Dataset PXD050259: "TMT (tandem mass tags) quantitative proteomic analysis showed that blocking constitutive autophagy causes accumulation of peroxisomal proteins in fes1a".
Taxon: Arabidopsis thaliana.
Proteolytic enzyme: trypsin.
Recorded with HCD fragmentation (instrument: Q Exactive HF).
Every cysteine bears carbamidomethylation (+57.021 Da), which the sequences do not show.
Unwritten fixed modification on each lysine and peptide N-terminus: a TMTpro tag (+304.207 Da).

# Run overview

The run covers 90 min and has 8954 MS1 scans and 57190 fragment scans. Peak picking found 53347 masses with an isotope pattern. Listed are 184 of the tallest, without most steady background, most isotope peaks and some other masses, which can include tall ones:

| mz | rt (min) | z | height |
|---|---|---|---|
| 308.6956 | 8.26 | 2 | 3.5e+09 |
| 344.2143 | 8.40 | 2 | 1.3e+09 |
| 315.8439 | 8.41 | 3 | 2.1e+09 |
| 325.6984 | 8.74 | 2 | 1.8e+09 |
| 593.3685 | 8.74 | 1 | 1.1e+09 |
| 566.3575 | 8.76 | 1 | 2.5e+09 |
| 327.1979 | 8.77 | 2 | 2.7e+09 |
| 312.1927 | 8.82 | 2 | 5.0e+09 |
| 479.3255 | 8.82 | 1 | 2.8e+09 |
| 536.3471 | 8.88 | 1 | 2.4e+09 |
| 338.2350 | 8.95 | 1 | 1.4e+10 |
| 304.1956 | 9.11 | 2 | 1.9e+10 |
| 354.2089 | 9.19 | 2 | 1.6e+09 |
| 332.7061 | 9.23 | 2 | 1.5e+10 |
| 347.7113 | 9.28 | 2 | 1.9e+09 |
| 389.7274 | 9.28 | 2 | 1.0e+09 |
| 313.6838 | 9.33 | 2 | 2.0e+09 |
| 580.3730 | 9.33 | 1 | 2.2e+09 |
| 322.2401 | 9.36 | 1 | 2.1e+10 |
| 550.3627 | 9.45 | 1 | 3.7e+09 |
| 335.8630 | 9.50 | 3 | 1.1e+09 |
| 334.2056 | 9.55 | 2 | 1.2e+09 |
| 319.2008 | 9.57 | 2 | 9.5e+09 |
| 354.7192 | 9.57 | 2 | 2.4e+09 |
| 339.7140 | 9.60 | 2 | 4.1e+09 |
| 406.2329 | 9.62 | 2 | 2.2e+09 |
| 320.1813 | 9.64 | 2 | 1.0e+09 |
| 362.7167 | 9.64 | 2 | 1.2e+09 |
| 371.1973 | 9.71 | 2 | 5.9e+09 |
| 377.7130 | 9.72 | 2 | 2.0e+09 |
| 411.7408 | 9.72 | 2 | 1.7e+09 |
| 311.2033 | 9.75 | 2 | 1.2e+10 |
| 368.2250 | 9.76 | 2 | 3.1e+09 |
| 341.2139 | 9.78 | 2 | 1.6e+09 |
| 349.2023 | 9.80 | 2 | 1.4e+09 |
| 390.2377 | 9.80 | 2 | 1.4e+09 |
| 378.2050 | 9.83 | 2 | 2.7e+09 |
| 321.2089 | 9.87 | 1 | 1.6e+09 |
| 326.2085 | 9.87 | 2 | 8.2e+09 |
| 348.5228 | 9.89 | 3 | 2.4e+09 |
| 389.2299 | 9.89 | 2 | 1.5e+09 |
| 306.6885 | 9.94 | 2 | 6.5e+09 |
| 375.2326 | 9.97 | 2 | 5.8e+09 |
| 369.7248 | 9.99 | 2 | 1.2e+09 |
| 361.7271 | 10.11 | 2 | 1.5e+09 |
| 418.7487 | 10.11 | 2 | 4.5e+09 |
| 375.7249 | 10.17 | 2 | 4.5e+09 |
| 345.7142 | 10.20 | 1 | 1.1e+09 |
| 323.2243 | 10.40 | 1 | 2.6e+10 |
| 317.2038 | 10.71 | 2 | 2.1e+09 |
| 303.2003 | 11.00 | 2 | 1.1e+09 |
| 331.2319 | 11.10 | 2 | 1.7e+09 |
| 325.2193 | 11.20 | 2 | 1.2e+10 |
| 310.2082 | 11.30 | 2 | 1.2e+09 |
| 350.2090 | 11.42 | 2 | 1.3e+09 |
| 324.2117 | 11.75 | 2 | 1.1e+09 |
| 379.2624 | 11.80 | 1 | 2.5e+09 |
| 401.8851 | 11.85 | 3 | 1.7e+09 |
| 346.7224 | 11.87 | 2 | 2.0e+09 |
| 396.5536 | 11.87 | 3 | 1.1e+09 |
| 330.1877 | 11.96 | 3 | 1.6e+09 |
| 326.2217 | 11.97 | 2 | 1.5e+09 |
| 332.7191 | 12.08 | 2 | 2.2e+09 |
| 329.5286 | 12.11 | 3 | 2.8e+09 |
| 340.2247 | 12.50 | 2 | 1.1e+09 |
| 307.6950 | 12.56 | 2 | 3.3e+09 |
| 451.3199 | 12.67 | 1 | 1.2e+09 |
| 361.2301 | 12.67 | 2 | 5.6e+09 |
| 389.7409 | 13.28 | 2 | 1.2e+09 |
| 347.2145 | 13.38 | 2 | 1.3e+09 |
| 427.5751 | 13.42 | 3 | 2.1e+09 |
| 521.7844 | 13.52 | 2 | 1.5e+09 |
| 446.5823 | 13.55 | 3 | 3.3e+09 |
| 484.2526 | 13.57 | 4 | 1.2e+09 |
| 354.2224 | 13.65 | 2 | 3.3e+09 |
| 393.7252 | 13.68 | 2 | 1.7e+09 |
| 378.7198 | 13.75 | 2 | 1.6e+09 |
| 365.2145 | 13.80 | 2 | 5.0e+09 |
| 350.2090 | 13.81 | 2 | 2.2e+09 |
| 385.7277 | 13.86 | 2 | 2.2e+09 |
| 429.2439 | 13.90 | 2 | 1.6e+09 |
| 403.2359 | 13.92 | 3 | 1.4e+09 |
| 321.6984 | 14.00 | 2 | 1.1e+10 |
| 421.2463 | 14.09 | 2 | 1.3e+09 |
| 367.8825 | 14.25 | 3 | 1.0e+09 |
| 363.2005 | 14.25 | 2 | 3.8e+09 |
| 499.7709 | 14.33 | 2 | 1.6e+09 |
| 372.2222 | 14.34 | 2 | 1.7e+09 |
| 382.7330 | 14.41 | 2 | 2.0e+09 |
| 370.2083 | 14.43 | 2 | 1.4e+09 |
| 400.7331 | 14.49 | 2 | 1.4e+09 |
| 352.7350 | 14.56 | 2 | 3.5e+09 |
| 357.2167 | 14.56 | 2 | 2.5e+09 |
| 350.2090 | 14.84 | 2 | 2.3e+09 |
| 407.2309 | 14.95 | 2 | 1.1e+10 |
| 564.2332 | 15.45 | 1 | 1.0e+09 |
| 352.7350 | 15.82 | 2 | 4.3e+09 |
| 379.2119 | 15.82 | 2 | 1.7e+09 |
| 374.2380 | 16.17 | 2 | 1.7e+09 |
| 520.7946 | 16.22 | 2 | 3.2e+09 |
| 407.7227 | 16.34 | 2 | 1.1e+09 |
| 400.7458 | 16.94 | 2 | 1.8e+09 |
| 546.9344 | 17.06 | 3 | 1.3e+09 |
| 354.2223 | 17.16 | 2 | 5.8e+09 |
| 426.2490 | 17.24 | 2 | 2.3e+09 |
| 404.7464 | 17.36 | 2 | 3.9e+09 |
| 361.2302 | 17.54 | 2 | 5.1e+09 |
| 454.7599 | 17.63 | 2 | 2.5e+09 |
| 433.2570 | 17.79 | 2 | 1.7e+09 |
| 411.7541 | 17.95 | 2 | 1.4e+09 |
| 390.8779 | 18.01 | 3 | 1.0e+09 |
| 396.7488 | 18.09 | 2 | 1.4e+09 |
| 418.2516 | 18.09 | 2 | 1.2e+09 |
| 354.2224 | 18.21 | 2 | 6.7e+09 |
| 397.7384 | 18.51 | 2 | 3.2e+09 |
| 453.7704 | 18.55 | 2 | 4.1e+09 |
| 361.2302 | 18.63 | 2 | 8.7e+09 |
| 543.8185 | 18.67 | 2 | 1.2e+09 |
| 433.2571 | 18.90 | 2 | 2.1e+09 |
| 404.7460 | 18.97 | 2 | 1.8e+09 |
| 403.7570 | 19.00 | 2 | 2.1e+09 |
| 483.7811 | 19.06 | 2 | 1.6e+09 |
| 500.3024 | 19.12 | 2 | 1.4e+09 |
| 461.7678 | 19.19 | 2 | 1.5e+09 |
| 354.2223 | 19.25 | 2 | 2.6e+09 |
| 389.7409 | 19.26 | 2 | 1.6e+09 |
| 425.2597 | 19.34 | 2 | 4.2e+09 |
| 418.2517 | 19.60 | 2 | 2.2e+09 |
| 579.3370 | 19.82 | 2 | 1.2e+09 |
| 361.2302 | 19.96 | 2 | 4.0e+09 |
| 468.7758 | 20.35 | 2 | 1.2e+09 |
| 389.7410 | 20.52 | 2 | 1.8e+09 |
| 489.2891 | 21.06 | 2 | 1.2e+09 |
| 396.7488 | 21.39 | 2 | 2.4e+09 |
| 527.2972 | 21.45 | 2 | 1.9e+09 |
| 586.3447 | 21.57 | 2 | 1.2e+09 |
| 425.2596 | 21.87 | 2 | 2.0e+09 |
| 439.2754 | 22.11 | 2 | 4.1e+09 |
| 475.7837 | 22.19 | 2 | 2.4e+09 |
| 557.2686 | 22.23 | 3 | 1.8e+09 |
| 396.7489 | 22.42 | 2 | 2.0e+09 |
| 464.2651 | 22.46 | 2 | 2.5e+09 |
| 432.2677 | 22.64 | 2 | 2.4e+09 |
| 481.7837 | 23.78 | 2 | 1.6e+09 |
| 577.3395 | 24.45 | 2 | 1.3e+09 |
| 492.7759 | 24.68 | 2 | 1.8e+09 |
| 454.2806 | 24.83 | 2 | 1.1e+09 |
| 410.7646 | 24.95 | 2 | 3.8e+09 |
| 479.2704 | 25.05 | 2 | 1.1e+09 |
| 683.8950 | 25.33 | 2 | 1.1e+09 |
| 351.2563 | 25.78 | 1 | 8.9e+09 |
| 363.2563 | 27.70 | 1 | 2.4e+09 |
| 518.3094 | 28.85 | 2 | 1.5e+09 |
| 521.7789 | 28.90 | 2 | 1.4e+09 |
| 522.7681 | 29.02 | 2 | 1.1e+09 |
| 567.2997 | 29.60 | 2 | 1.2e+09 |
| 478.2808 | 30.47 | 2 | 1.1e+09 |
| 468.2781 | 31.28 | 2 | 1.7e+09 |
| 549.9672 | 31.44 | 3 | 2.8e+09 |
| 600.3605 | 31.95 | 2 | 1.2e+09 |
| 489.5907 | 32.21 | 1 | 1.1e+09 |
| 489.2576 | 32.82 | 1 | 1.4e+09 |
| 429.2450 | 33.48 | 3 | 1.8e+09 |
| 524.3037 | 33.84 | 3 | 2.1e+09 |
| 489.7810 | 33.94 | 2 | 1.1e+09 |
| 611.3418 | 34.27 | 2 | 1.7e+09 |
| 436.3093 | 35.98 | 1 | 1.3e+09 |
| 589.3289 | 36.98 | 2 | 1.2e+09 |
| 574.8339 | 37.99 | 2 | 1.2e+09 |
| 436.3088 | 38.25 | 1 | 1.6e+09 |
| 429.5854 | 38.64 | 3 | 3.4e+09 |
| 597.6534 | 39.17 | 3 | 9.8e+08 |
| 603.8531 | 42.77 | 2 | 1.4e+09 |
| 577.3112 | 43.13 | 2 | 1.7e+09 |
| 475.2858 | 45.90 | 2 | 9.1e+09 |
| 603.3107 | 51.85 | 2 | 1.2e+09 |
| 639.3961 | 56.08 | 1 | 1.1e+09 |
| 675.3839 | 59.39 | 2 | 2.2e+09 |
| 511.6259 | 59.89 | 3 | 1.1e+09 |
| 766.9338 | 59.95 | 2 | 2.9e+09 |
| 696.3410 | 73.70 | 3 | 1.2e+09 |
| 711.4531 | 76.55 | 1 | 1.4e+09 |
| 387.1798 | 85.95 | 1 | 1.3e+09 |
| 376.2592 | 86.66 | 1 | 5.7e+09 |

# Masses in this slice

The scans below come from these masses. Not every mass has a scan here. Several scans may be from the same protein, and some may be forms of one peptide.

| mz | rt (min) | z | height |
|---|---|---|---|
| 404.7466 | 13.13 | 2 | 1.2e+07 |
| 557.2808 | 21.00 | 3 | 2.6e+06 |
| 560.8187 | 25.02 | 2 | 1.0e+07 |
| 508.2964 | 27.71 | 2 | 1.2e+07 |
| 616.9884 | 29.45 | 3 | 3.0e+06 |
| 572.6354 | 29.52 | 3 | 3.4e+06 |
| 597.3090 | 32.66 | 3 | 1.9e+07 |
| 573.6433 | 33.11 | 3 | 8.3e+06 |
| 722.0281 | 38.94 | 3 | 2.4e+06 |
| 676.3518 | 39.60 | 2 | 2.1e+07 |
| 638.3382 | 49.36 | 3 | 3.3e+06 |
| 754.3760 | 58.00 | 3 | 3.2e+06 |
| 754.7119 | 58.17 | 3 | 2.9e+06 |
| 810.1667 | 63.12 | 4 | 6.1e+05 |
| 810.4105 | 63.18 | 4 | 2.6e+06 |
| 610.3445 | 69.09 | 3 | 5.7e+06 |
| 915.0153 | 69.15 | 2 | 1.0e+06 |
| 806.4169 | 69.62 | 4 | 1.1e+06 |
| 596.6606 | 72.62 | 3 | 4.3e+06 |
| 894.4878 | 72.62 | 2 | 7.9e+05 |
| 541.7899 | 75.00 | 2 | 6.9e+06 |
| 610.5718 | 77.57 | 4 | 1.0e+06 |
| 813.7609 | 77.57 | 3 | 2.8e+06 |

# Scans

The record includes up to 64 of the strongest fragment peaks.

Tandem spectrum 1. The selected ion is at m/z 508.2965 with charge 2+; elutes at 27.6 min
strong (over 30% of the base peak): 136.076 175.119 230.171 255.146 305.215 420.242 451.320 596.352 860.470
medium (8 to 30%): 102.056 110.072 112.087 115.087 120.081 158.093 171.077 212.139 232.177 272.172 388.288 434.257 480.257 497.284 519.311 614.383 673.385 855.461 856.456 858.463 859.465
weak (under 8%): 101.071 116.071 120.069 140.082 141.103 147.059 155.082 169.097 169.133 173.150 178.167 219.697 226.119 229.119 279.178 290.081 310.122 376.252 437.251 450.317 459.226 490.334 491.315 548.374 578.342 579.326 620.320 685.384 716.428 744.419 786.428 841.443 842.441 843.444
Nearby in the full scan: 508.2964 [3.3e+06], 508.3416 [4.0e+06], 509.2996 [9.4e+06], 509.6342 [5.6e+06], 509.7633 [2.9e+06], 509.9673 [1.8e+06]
Possible identities:
1. DVPGAPR (95%)
Fragment ions: 112.087 imm R-NH3; 158.093 y1-NH3; 175.119 y1; 226.119 int PGA; 255.146 y2-NH3; 272.172 y2; 305.215 whole tag; 420.242 b1; 480.257 y5-NH3; 491.315 a2; 497.284 y5; 519.311 b2; 579.326 y6-NH3; 596.352 y6; 673.385 b4; 716.428 a5; 744.419 b5

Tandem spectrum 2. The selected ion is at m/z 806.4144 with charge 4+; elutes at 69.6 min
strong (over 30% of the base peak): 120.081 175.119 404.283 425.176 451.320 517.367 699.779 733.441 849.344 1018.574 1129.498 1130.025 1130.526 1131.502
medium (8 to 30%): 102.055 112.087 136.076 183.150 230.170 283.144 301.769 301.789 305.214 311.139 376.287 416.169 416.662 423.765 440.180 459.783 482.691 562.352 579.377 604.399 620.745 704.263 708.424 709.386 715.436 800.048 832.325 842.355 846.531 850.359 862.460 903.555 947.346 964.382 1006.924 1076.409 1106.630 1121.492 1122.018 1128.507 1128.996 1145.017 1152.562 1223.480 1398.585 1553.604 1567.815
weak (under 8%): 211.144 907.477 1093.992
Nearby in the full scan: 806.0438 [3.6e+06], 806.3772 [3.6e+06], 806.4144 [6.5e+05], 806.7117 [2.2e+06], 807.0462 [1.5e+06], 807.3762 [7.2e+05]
Possible identities:
1. FQEPSTVVGESHPMDVEEPLEQK selected as M+2 (60%)
2. something else (40%)
Fragment ions: 102.055 imm E; 120.081 imm F; 305.214 whole tag; 451.320 y1; 459.783 y5++; 562.352 y2-NH3; 579.377 y2; 708.424 y3; 709.386 b3

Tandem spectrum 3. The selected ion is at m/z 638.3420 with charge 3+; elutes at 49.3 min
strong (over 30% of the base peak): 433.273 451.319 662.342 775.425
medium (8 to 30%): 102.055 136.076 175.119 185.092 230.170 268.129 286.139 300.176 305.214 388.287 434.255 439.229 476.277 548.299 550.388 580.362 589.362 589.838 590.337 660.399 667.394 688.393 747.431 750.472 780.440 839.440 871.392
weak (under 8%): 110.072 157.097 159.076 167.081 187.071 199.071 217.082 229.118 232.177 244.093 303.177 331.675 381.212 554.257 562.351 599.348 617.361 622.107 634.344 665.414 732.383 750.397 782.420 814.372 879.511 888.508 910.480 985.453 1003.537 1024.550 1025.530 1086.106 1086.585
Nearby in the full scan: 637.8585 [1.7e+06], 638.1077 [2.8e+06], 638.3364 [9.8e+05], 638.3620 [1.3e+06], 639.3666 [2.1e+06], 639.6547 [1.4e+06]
Possible identities:
1. ENNIIDAGDSEK (99%)
Fragment ions: 102.055 imm E; 159.076 int DA-CO; 187.071 int DA; 199.071 int SE-H2O; 217.082 int SE; 229.118 int ID; 244.093 int DAG; 305.214 whole tag; 434.255 b1; 451.319 y1; 548.299 b2; 562.351 y2-H2O; 580.362 y2; 634.344 a3; 662.342 b3; 667.394 y3; 747.431 a4; 775.425 b4; 782.420 y4; 839.440 y5; 888.508 b5; 910.480 y6; 1003.537 b6
Probably co-isolated: QPSAIENGPYDYTR, charge 3, m/z 638.99; its peaks: 175.119 y1; 439.229 y3; 554.257 y4; 617.361 b3; 688.393 b4; 814.372 y6; 871.392 y7

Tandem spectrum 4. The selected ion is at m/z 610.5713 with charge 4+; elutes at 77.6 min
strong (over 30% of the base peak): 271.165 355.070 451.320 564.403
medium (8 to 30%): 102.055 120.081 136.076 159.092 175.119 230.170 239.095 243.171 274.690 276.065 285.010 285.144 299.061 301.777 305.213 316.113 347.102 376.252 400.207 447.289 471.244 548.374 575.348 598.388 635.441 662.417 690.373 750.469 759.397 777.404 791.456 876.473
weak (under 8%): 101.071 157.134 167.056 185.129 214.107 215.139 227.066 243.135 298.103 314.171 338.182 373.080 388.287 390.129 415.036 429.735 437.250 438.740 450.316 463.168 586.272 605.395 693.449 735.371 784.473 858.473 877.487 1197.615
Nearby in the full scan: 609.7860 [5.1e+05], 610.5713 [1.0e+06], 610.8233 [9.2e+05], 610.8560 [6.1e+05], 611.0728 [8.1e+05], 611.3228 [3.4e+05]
Possible identities:
1. AAQDSVCDAIEAIEGGPK (99%)
Fragment ions: 101.071 imm Q; 102.055 imm E; 274.690 y2++; 305.213 whole tag; 314.171 int AIE; 347.102 int CDA; 376.252 b1; 447.289 b2; 451.320 y1; 548.374 y2; 575.348 b3; 605.395 y3; 662.417 y4; 690.373 b4; 759.397 b5-H2O; 777.404 b5; 791.456 y5; 876.473 b6

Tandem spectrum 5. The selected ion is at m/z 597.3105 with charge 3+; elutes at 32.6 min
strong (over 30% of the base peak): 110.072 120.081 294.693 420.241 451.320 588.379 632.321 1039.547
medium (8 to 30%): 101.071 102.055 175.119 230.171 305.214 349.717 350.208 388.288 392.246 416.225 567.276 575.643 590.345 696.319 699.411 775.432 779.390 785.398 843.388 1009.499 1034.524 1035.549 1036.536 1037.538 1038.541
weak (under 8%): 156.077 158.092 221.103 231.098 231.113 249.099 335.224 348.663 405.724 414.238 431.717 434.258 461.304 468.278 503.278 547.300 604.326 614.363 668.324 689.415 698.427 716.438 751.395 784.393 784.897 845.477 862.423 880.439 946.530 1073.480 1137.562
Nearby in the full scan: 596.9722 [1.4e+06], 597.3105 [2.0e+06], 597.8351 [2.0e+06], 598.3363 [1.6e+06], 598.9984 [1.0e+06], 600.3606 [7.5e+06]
Possible identities:
1. DM(+15.99)EFTEQHK selected as M+1 (99%)
Fragment ions: 101.071 imm Q; 102.055 imm E; 110.072 imm H; 120.081 imm F; 231.098 int TE; 294.693 y2++; 305.214 whole tag; 350.208 y3-NH3++; 392.246 a1; 414.238 y4-H2O++; 420.241 b1; 451.320 y1; 503.278 b2-CH4SO; 547.300 y6++; 567.276 b2; 575.643 parent-CH4SO+++; 588.379 y2; 632.321 b3-CH4SO; 668.324 a3; 696.319 b3; 698.427 y3-H2O; 699.411 y3-NH3; 716.438 y3; 779.390 b4-CH4SO; 843.388 b4; 845.477 y4; 880.439 b5-CH4SO; 946.530 y5; 1073.480 b6

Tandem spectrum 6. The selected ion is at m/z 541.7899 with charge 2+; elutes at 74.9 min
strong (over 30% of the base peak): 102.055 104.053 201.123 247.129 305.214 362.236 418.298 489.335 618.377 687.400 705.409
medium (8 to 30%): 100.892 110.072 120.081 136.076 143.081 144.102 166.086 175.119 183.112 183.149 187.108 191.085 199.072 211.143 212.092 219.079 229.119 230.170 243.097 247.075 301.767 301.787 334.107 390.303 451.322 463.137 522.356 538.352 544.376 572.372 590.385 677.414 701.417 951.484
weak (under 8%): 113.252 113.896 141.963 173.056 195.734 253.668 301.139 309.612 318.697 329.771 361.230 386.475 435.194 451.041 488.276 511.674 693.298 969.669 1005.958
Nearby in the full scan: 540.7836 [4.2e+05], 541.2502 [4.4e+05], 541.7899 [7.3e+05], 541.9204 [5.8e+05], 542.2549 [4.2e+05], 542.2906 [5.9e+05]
Possible identities:
1. IAESMDL (65%)
2. IAESMDI (10%)
3. something else (25%)
Fragment ions for the leading candidate: 102.055 imm E; 104.053 imm M; 229.119 y2-H2O; 247.129 y2; 305.214 whole tag; 334.107 int SMD; 390.303 a1; 418.298 b1; 489.335 b2; 590.385 a3; 618.377 b3; 677.414 a4; 687.400 b4-H2O; 705.409 b4; 951.484 b6

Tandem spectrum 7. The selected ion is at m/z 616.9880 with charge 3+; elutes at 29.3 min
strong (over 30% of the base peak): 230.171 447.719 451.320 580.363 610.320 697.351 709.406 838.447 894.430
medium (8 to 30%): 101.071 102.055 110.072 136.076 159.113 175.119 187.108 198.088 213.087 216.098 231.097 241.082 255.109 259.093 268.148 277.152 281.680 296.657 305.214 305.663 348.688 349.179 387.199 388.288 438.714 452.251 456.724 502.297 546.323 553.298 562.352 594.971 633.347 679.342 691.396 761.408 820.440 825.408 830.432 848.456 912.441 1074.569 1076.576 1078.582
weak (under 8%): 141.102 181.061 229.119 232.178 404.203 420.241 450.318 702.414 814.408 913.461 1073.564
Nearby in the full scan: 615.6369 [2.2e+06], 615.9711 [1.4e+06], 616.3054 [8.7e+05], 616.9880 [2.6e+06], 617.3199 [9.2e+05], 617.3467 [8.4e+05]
Possible identities:
1. M(+15.99)TGSQSVEEEK (99%)
Fragment ions: 101.071 imm Q; 102.055 imm E; 159.113 int SV-CO; 187.108 int SV; 198.088 int SQ-H2O; 216.098 int SQ; 229.119 int VE; 231.097 int EE-CO; 241.082 int EE-H2O; 259.093 int EE; 281.680 y2-H2O++; 305.214 whole tag; 451.320 y1; 452.251 b1; 546.323 b3-CH4SO; 553.298 b2; 562.352 y2-H2O; 580.363 y2; 610.320 b3; 679.342 b4-H2O; 691.396 y3-H2O; 697.351 b4; 709.406 y3; 761.408 b5-CH4SO; 820.440 y4-H2O; 825.408 b5; 838.447 y4; 894.430 b6-H2O; 912.441 b6

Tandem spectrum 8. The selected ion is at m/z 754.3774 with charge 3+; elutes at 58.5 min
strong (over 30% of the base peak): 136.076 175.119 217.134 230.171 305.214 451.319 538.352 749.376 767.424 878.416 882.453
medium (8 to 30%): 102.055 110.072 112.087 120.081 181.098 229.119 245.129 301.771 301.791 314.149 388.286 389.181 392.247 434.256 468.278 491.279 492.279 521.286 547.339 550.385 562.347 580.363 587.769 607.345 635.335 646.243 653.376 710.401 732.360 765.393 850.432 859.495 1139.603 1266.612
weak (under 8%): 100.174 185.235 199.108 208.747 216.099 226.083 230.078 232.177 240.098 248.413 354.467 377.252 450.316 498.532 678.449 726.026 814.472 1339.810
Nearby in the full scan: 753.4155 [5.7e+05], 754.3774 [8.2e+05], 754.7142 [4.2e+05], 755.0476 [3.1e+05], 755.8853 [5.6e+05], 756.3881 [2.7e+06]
Possible identities:
1. SENNEPFSGLDGGDSK (99%)
Fragment ions: 102.055 imm E; 120.081 imm F; 217.134 int PF-CO; 229.119 int LD; 230.078 int DGG; 245.129 int PF; 305.214 whole tag; 389.181 int PFSG; 392.247 b1; 451.319 y1; 521.286 b2; 538.352 y2; 607.345 a3; 635.335 b3; 653.376 y3; 710.401 y4; 749.376 b4; 767.424 y5; 878.416 b5; 882.453 y6; 1139.603 y9

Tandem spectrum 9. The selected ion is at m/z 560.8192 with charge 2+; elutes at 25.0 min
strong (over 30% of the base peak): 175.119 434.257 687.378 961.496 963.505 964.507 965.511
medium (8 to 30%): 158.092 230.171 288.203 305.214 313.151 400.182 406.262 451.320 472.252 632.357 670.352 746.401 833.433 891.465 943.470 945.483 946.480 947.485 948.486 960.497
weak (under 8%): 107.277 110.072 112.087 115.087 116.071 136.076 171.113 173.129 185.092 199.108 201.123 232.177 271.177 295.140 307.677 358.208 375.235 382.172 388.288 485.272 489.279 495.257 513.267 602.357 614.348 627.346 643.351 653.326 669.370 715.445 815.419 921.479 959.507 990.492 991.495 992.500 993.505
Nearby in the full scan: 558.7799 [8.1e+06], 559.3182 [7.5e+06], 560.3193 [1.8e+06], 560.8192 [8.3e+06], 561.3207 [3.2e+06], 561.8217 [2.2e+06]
Possible identities:
1. EPTNSLR (80%)
2. something else (20%)
Fragment ions: 112.087 imm R-NH3; 158.092 y1-NH3; 175.119 y1; 271.177 y2-NH3; 288.203 y2; 295.140 int PTN-H2O; 305.214 whole tag; 313.151 int PTN; 358.208 y3-NH3; 375.235 y3; 400.182 int PTNS; 406.262 a1; 434.257 b1; 472.252 y4-NH3; 489.279 y4; 513.267 int PTNSL; 614.348 b3-H2O; 632.357 b3; 669.370 y6-H2O; 670.352 y6-NH3; 687.378 y6; 746.401 b4; 815.419 b5-H2O; 833.433 b5

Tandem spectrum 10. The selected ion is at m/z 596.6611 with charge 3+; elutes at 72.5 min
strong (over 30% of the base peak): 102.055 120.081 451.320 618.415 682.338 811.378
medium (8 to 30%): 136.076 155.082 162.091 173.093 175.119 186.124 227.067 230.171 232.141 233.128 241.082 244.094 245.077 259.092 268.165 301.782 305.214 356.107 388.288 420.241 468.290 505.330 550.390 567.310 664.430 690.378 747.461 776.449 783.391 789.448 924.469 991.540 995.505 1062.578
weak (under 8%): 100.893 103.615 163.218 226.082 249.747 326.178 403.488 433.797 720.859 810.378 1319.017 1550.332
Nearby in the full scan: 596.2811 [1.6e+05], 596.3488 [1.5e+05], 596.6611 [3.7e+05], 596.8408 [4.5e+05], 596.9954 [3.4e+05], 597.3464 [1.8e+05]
Possible identities:
1. DFDELAENVK (99%)
Fragment ions: 102.055 imm E; 120.081 imm F; 305.214 whole tag; 420.241 b1; 451.320 y1; 550.390 y2; 567.310 b2; 664.430 y3; 682.338 b3; 776.449 y4-NH3; 811.378 b4; 924.469 b5; 995.505 b6

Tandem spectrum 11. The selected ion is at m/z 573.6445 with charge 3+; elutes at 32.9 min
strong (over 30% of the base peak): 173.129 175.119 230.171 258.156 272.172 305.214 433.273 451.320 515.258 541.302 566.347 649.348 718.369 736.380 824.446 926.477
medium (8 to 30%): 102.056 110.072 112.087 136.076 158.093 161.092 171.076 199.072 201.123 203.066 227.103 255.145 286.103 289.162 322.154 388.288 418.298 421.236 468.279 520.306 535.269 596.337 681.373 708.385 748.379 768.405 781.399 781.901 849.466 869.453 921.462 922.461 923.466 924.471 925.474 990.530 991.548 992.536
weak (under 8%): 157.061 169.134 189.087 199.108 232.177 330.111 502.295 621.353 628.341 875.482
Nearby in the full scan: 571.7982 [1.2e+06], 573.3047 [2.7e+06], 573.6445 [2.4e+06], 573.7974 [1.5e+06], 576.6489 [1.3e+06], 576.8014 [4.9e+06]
Possible identities:
1. QSESITSDDK selected as M+1 (99%)
Fragment ions: 102.056 imm E; 305.214 whole tag; 433.273 b1; 451.320 y1; 502.295 b2-H2O; 520.306 b2; 566.347 y2; 621.353 a3; 649.348 b3; 681.373 y3; 708.385 a4; 718.369 b4-H2O; 736.380 b4; 768.405 y4; 849.466 b5; 869.453 y5

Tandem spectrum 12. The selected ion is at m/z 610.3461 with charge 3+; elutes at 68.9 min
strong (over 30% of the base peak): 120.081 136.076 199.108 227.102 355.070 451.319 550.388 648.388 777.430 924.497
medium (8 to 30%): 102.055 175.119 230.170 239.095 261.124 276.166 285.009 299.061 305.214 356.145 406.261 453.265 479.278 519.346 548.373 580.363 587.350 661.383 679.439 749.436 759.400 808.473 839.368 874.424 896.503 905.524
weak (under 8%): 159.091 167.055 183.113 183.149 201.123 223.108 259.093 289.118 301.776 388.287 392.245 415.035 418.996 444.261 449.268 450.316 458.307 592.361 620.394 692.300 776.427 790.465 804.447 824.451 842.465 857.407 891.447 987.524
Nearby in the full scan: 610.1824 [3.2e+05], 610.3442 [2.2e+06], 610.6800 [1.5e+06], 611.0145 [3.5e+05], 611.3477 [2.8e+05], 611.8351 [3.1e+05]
Possible identities:
1. TLEEFPEEVK (99%)
Fragment ions: 102.055 imm E; 120.081 imm F; 199.108 int PE-CO; 227.102 int PE; 259.093 int EE; 305.214 whole tag; 356.145 int PEE; 406.261 b1; 444.261 y5-H2O++; 451.319 y1; 453.265 y5++; 519.346 b2; 550.388 y2; 620.394 a3; 648.388 b3; 749.436 a4; 777.430 b4; 790.465 y4-H2O; 808.473 y4; 896.503 a5; 905.524 y5; 924.497 b5

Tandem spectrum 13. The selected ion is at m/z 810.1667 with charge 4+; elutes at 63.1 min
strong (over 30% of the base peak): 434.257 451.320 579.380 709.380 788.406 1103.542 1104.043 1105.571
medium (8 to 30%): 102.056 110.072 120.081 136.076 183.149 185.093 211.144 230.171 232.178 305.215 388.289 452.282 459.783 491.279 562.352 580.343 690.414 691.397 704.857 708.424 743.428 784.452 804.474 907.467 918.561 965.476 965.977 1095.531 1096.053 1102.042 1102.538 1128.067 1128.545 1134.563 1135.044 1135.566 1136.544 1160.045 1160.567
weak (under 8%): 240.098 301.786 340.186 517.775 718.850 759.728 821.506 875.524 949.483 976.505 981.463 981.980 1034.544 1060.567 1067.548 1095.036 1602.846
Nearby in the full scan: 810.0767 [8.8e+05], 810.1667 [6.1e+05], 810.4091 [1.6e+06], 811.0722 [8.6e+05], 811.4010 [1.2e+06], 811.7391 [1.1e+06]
Possible identities:
1. FQEPSTVVGESHPM(+15.99)DVEEPLEQK selected as M+1 (90%)
Fragment ions: 102.056 imm E; 110.072 imm H; 120.081 imm F; 305.215 whole tag; 340.186 int EPL; 451.320 y1; 452.282 b1; 459.783 y5++; 562.352 y2-NH3; 579.380 y2; 580.343 b2; 690.414 y3-H2O; 691.397 y3-NH3; 708.424 y3; 709.380 b3; 804.474 y4-NH3; 821.506 y4; 918.561 y5; 976.505 b6-H2O; 981.463 b15++; 1095.531 b17++; 1160.045 b18++

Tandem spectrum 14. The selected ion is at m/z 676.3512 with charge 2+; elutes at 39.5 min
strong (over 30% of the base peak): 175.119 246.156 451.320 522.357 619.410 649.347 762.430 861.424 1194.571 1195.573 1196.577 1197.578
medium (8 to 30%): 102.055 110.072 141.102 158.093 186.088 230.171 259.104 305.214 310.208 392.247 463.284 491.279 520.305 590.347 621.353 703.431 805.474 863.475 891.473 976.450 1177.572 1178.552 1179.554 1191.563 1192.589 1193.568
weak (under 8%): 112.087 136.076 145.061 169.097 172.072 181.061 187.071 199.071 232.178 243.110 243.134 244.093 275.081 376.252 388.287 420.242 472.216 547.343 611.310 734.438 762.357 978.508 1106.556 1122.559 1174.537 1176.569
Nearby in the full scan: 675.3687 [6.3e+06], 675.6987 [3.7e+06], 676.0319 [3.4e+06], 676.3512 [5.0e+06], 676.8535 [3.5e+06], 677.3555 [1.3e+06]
Possible identities:
1. ADVLCNEAR (99%)
Fragment ions: 102.055 imm E; 112.087 imm R-NH3; 158.093 y1-NH3; 175.119 y1; 246.156 y2; 305.214 whole tag; 376.252 b1; 463.284 a2; 472.216 y4-NH3; 491.279 b2; 590.347 b3; 703.431 b4; 762.357 y6; 861.424 y7; 976.450 y8; 1106.556 b7

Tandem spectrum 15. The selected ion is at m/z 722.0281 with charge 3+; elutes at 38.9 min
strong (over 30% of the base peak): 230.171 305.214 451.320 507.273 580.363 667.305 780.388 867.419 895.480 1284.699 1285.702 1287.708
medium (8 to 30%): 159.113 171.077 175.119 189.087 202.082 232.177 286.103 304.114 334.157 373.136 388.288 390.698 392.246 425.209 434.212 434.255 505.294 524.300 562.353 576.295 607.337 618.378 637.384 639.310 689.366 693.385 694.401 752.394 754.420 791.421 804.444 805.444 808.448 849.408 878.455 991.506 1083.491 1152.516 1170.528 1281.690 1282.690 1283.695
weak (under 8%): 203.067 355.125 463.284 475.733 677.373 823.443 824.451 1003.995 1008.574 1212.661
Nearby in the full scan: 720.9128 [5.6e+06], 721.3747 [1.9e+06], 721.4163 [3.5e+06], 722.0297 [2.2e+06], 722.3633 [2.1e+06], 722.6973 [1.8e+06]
Possible identities:
1. SDCISTDSVSNNEK (99%)
Fragment ions: 171.077 int ST-H2O; 189.087 int ST; 202.082 int SN; 203.067 int DS; 286.103 int STD-H2O; 304.114 int STD; 305.214 whole tag; 392.246 b1; 451.320 y1; 507.273 b2; 562.353 y2-H2O; 580.363 y2; 639.310 a3; 667.305 b3; 677.373 y3-NH3; 694.401 y3; 752.394 a4; 780.388 b4; 791.421 y4-NH3; 808.448 y4; 849.408 b5-H2O; 867.419 b5; 878.455 y5-NH3; 895.480 y5; 1083.491 b7; 1152.516 b8-H2O; 1170.528 b8
Probably co-isolated: EALADGEK, charge 2, m/z 720.92; its peaks: 505.294 b2; 618.378 b3; 637.384 y3; 804.444 b5; 823.443 y5

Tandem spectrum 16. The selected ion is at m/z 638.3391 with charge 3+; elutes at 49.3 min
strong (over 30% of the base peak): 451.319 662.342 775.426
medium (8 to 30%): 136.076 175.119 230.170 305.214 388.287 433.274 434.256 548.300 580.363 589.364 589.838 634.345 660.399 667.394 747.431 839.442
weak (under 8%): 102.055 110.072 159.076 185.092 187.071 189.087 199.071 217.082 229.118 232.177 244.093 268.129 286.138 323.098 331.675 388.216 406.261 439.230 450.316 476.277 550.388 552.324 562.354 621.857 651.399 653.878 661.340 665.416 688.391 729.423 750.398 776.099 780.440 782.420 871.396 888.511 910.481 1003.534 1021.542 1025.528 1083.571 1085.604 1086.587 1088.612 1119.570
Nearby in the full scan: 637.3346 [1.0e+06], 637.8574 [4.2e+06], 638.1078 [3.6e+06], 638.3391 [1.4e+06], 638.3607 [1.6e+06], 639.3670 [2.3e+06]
Same precursor as scan 3 and at about the same time. Shared peaks include scan 3's b5, b6, y1, y2, y3, y4, y5 and y6.
Possible identities:
1. ENNIIDAGDSEK (99%)
Fragment ions: 102.055 imm E; 159.076 int DA-CO; 187.071 int DA; 189.087 int SE-CO; 199.071 int SE-H2O; 217.082 int SE; 229.118 int ID; 244.093 int DAG; 305.214 whole tag; 406.261 a1; 434.256 b1; 451.319 y1; 548.300 b2; 562.354 y2-H2O; 580.363 y2; 634.345 a3; 662.342 b3; 667.394 y3; 747.431 a4; 775.426 b4; 782.420 y4; 839.442 y5; 888.511 b5; 910.481 y6; 1003.534 b6

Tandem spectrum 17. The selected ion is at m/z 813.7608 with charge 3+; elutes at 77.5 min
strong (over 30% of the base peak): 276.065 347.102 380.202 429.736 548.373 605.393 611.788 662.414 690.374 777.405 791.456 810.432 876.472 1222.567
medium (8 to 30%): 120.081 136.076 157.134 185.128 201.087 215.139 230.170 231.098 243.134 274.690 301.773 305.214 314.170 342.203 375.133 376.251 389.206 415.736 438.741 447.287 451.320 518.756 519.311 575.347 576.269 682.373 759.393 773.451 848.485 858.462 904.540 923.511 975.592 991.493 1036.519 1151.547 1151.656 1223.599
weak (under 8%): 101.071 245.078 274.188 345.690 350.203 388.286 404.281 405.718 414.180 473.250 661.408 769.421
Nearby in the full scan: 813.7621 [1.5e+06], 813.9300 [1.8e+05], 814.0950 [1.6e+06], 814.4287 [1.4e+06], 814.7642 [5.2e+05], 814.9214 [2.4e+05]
Same neutral mass as scan 4, at another charge and at about the same time. The peaks in common include scan 4's b5, b6, y1, y2, y2++, y3, y4 and y5.
Possible identities:
1. AAQDSVCDAIEAIEGGPK (99%)
Fragment ions: 101.071 imm Q; 157.134 int AI-CO; 185.128 int AI; 201.087 int EA; 215.139 int IE-CO; 243.134 int IE; 274.690 y2++; 276.065 int CD; 305.214 whole tag; 314.170 int AIE; 347.102 int CDA; 375.133 int VCD; 376.251 b1; 447.287 b2; 451.320 y1; 548.373 y2; 575.347 b3; 605.393 y3; 662.414 y4; 690.374 b4; 759.393 b5-H2O; 773.451 y5-H2O; 777.405 b5; 791.456 y5; 848.485 a6; 858.462 b6-H2O; 876.472 b6; 904.540 y6; 1222.567 b9

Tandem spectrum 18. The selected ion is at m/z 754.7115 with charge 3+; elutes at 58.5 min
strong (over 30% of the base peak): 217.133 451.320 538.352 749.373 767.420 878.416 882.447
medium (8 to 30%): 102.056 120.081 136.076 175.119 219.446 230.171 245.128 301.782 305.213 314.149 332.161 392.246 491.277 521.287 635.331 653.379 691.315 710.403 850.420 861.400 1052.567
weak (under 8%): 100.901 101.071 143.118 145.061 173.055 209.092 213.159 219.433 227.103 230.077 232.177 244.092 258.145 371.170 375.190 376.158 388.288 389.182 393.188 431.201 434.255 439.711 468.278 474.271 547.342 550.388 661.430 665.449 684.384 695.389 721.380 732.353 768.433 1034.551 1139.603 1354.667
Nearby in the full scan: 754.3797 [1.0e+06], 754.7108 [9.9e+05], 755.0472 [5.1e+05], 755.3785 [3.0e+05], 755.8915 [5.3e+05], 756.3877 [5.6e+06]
Possible identities:
1. SENNEPFSGLDGGDSK selected as M+1 (99%)
Fragment ions: 102.056 imm E; 120.081 imm F; 145.061 int SG; 173.055 int DG; 209.092 int EP-H2O; 217.133 int PF-CO; 227.103 int EP; 230.077 int DGG; 244.092 int EN; 245.128 int PF; 258.145 int SGL; 305.213 whole tag; 314.149 int PFS-H2O; 332.161 int PFS; 389.182 int PFSG; 392.246 b1; 451.320 y1; 521.287 b2; 538.352 y2; 635.331 b3; 653.379 y3; 710.403 y4; 721.380 a4; 732.353 b4-NH3; 749.373 b4; 767.420 y5; 850.420 a5; 878.416 b5; 882.447 y6; 1034.551 y8-H2O

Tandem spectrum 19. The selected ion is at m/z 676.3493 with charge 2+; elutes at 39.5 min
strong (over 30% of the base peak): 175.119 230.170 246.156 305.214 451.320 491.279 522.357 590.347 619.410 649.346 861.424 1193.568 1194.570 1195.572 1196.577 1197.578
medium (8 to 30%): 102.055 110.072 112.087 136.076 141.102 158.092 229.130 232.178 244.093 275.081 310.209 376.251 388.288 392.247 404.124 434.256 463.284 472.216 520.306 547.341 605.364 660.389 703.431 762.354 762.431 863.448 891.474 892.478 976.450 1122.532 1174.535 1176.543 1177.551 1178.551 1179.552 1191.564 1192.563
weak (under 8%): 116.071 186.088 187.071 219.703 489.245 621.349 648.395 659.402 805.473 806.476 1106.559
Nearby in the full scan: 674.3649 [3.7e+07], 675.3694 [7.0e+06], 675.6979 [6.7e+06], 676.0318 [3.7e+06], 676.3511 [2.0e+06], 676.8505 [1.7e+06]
The same precursor as scan 14 and at about the same time. Recurring here: that scan's b2, b3, b4, y1, y2, y6, y7 and y8.
Possible identities:
1. ADVLCNEAR (99%)
Fragment ions: 102.055 imm E; 112.087 imm R-NH3; 158.092 y1-NH3; 175.119 y1; 229.130 y2-NH3; 246.156 y2; 305.214 whole tag; 376.251 b1; 404.124 int CNE; 463.284 a2; 472.216 y4-NH3; 489.245 y4; 491.279 b2; 590.347 b3; 703.431 b4; 762.354 y6; 861.424 y7; 976.450 y8

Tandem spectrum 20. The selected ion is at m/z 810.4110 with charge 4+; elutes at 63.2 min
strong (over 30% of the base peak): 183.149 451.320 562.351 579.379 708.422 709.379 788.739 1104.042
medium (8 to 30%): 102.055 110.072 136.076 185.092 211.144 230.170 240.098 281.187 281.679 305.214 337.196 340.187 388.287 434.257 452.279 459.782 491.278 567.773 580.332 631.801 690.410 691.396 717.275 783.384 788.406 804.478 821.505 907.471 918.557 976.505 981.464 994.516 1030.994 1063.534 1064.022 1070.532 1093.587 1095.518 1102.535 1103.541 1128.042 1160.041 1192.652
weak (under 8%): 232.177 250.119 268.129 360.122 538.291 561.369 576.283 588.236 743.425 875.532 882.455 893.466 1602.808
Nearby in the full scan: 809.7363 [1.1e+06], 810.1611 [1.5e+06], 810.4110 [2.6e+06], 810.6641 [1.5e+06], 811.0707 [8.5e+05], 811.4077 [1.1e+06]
Possible identities:
1. FQEPSTVVGESHPM(+15.99)DVEEPLEQK selected as M+2 (99%)
Fragment ions: 102.055 imm E; 110.072 imm H; 183.149 int PL-CO; 185.092 int PS; 211.144 int PL; 281.679 y2-NH3++; 305.214 whole tag; 340.187 int EPL; 360.122 int PM(+15.99)D; 451.320 y1; 452.279 b1; 459.782 y5++; 561.369 y2-H2O; 562.351 y2-NH3; 579.379 y2; 588.236 int PM(+15.99)DVE; 690.410 y3-H2O; 691.396 y3-NH3; 708.422 y3; 709.379 b3; 717.275 int PM(+15.99)DVEE; 804.478 y4-NH3; 821.505 y4; 893.466 b5; 918.557 y5; 976.505 b6-H2O; 981.464 b15++; 994.516 b6; 1030.994 b16++; 1064.022 y16-NH3++; 1093.587 b7; 1095.518 b17++; 1160.041 b18++; 1192.652 b8; 1602.808 b12

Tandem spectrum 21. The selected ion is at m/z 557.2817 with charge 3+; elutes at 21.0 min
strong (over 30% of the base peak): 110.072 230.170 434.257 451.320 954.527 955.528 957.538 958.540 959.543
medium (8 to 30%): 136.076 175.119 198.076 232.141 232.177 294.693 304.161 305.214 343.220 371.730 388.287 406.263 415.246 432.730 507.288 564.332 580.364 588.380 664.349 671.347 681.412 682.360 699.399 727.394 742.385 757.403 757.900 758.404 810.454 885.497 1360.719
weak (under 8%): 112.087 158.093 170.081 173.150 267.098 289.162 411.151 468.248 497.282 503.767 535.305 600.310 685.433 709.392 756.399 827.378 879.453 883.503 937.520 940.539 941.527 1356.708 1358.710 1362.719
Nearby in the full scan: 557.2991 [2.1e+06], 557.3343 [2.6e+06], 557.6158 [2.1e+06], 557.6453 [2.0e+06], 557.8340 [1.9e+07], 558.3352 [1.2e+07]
Possible identities:
1. TGTYHAAVM(+15.99)ENR (99%)
Fragment ions: 110.072 imm H; 112.087 imm R-NH3; 136.076 imm Y; 158.093 y1-NH3; 175.119 y1; 289.162 y2; 305.214 whole tag; 406.263 b1; 432.730 b5++; 468.248 b6++; 503.767 b7++; 564.332 b3; 600.310 y5-CH4SO; 671.347 y6-CH4SO; 699.399 a4; 727.394 b4; 742.385 y7-CH4SO

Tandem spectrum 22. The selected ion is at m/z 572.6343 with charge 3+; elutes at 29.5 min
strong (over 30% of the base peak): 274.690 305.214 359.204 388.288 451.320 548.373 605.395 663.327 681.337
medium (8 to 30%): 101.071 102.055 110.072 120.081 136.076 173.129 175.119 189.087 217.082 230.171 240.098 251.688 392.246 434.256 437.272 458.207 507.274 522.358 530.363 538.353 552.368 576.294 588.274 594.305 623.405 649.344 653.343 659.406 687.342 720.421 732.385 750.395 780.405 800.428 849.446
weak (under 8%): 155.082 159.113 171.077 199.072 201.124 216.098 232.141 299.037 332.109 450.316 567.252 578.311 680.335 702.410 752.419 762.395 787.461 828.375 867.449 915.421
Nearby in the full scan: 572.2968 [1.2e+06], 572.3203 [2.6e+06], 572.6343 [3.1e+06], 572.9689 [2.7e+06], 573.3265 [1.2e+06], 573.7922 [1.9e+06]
Possible identities:
1. SDSSVSEDGPK (99%)
Fragment ions: 102.055 imm E; 155.082 int GP; 189.087 int SE-CO; 199.072 int SE-H2O; 217.082 int SE; 274.690 y2++; 305.214 whole tag; 332.109 int SED; 392.246 b1; 451.320 y1; 507.274 b2; 530.363 y2-H2O; 548.373 y2; 576.294 b3-H2O; 594.305 b3; 605.395 y3; 653.343 a4; 663.327 b4-H2O; 681.337 b4; 702.410 y4-H2O; 720.421 y4; 762.395 b5-H2O; 780.405 b5

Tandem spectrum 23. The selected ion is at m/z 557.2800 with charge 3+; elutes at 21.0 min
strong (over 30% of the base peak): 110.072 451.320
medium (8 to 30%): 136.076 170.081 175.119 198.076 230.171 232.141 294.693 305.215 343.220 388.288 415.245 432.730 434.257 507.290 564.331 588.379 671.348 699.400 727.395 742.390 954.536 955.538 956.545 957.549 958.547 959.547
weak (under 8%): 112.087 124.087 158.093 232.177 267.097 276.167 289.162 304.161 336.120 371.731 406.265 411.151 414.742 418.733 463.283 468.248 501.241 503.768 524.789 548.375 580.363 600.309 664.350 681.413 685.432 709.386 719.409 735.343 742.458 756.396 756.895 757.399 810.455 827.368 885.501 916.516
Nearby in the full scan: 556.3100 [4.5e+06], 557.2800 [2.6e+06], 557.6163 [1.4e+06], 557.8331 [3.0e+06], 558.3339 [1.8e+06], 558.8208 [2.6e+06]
The same precursor as scan 21 and at about the same time. Recurring here: scan 21's b1, b3, b4, b5++, b6++, b7++, y1 and y2.
Possible identities:
1. TGTYHAAVM(+15.99)ENR (99%)
Fragment ions: 110.072 imm H; 112.087 imm R-NH3; 136.076 imm Y; 158.093 y1-NH3; 175.119 y1; 289.162 y2; 305.215 whole tag; 406.265 b1; 432.730 b5++; 463.283 b2; 468.248 b6++; 501.241 y4-CH4SO; 503.768 b7++; 564.331 b3; 600.309 y5-CH4SO; 671.348 y6-CH4SO; 699.400 a4; 709.386 b4-H2O; 727.395 b4; 735.343 y6

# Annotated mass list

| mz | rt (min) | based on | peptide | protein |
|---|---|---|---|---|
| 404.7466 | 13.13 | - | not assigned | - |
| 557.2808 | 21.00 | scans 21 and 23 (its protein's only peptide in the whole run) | TGTYHAAVM(+15.99)ENR | PRMT14 (rests on one peptide) |
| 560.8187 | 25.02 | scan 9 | EPTNSLR (uncertain) | SAP domain-containing protein (A0A178V0X9), if the peptide is right |
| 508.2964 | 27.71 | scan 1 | DVPGAPR | CPX1 (or a close relative) |
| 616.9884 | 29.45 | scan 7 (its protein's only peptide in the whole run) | M(+15.99)TGSQSVEEEK | RER2 (rests on one peptide) |
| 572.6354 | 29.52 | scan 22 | SDSSVSEDGPK | SAP domain-containing protein (A0A178V0X9) |
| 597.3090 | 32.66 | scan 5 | DM(+15.99)EFTEQHK selected as M+1 | CPX1 |
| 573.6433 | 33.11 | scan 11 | QSESITSDDK selected as M+1 | SAP domain-containing protein (A0A178V0X9) |
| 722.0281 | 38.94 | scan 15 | SDCISTDSVSNNEK | SAP domain-containing protein (A0A178V0X9) |
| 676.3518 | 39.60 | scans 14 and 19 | ADVLCNEAR | LPAT1 |
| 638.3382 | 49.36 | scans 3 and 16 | ENNIIDAGDSEK | SAP domain-containing protein (A0A178V0X9) |
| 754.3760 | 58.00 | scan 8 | SENNEPFSGLDGGDSK | SAP domain-containing protein (A0A178V0X9) |
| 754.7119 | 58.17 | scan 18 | SENNEPFSGLDGGDSK selected as M+1 | SAP domain-containing protein (A0A178V0X9) |
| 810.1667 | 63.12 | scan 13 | FQEPSTVVGESHPM(+15.99)DVEEPLEQK selected as M+1 | SAP domain-containing protein (A0A178V0X9) |
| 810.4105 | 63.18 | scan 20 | FQEPSTVVGESHPM(+15.99)DVEEPLEQK selected as M+2 | SAP domain-containing protein (A0A178V0X9) |
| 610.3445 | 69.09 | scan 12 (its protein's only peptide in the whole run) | TLEEFPEEVK | At5g42850 (rests on one peptide) |
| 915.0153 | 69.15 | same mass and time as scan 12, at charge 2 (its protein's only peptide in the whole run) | TLEEFPEEVK | At5g42850 (rests on one peptide) |
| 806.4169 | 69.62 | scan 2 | FQEPSTVVGESHPMDVEEPLEQK selected as M+2 (uncertain) | SAP domain-containing protein (A0A178V0X9), if the peptide is right |
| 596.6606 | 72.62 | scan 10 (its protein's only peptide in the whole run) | DFDELAENVK | LON1 (rests on one peptide) |
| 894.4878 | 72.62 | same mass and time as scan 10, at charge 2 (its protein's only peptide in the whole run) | DFDELAENVK | LON1 (rests on one peptide) |
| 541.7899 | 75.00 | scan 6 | IAESMDL (uncertain) | LPAT1, if the peptide is right |
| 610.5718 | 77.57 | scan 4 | AAQDSVCDAIEAIEGGPK | CPX1 |
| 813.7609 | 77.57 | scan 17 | AAQDSVCDAIEAIEGGPK | CPX1 |

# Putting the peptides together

- Scans 1, 4, 5 and 17: 3 peptides of Coproporphyrinogen-III oxidase 1, chloroplastic (CPX1, Q9LR75). These scans cover residues 90-107, 201-207 and 308-316 of its 386 residues. 1 of the peptides could also come from a close relative.
- Scans 3, 8, 11, 13, 15, 16, 18, 20 and 22: 6 peptides of SAP domain-containing protein (AXX17_At4g45060, A0A178V0X9). These scans cover residues 182-197, 227-240, 261-283, 302-313, 333-342 and 434-444 of its 635 residues. Scans 2 and 9 may belong here too.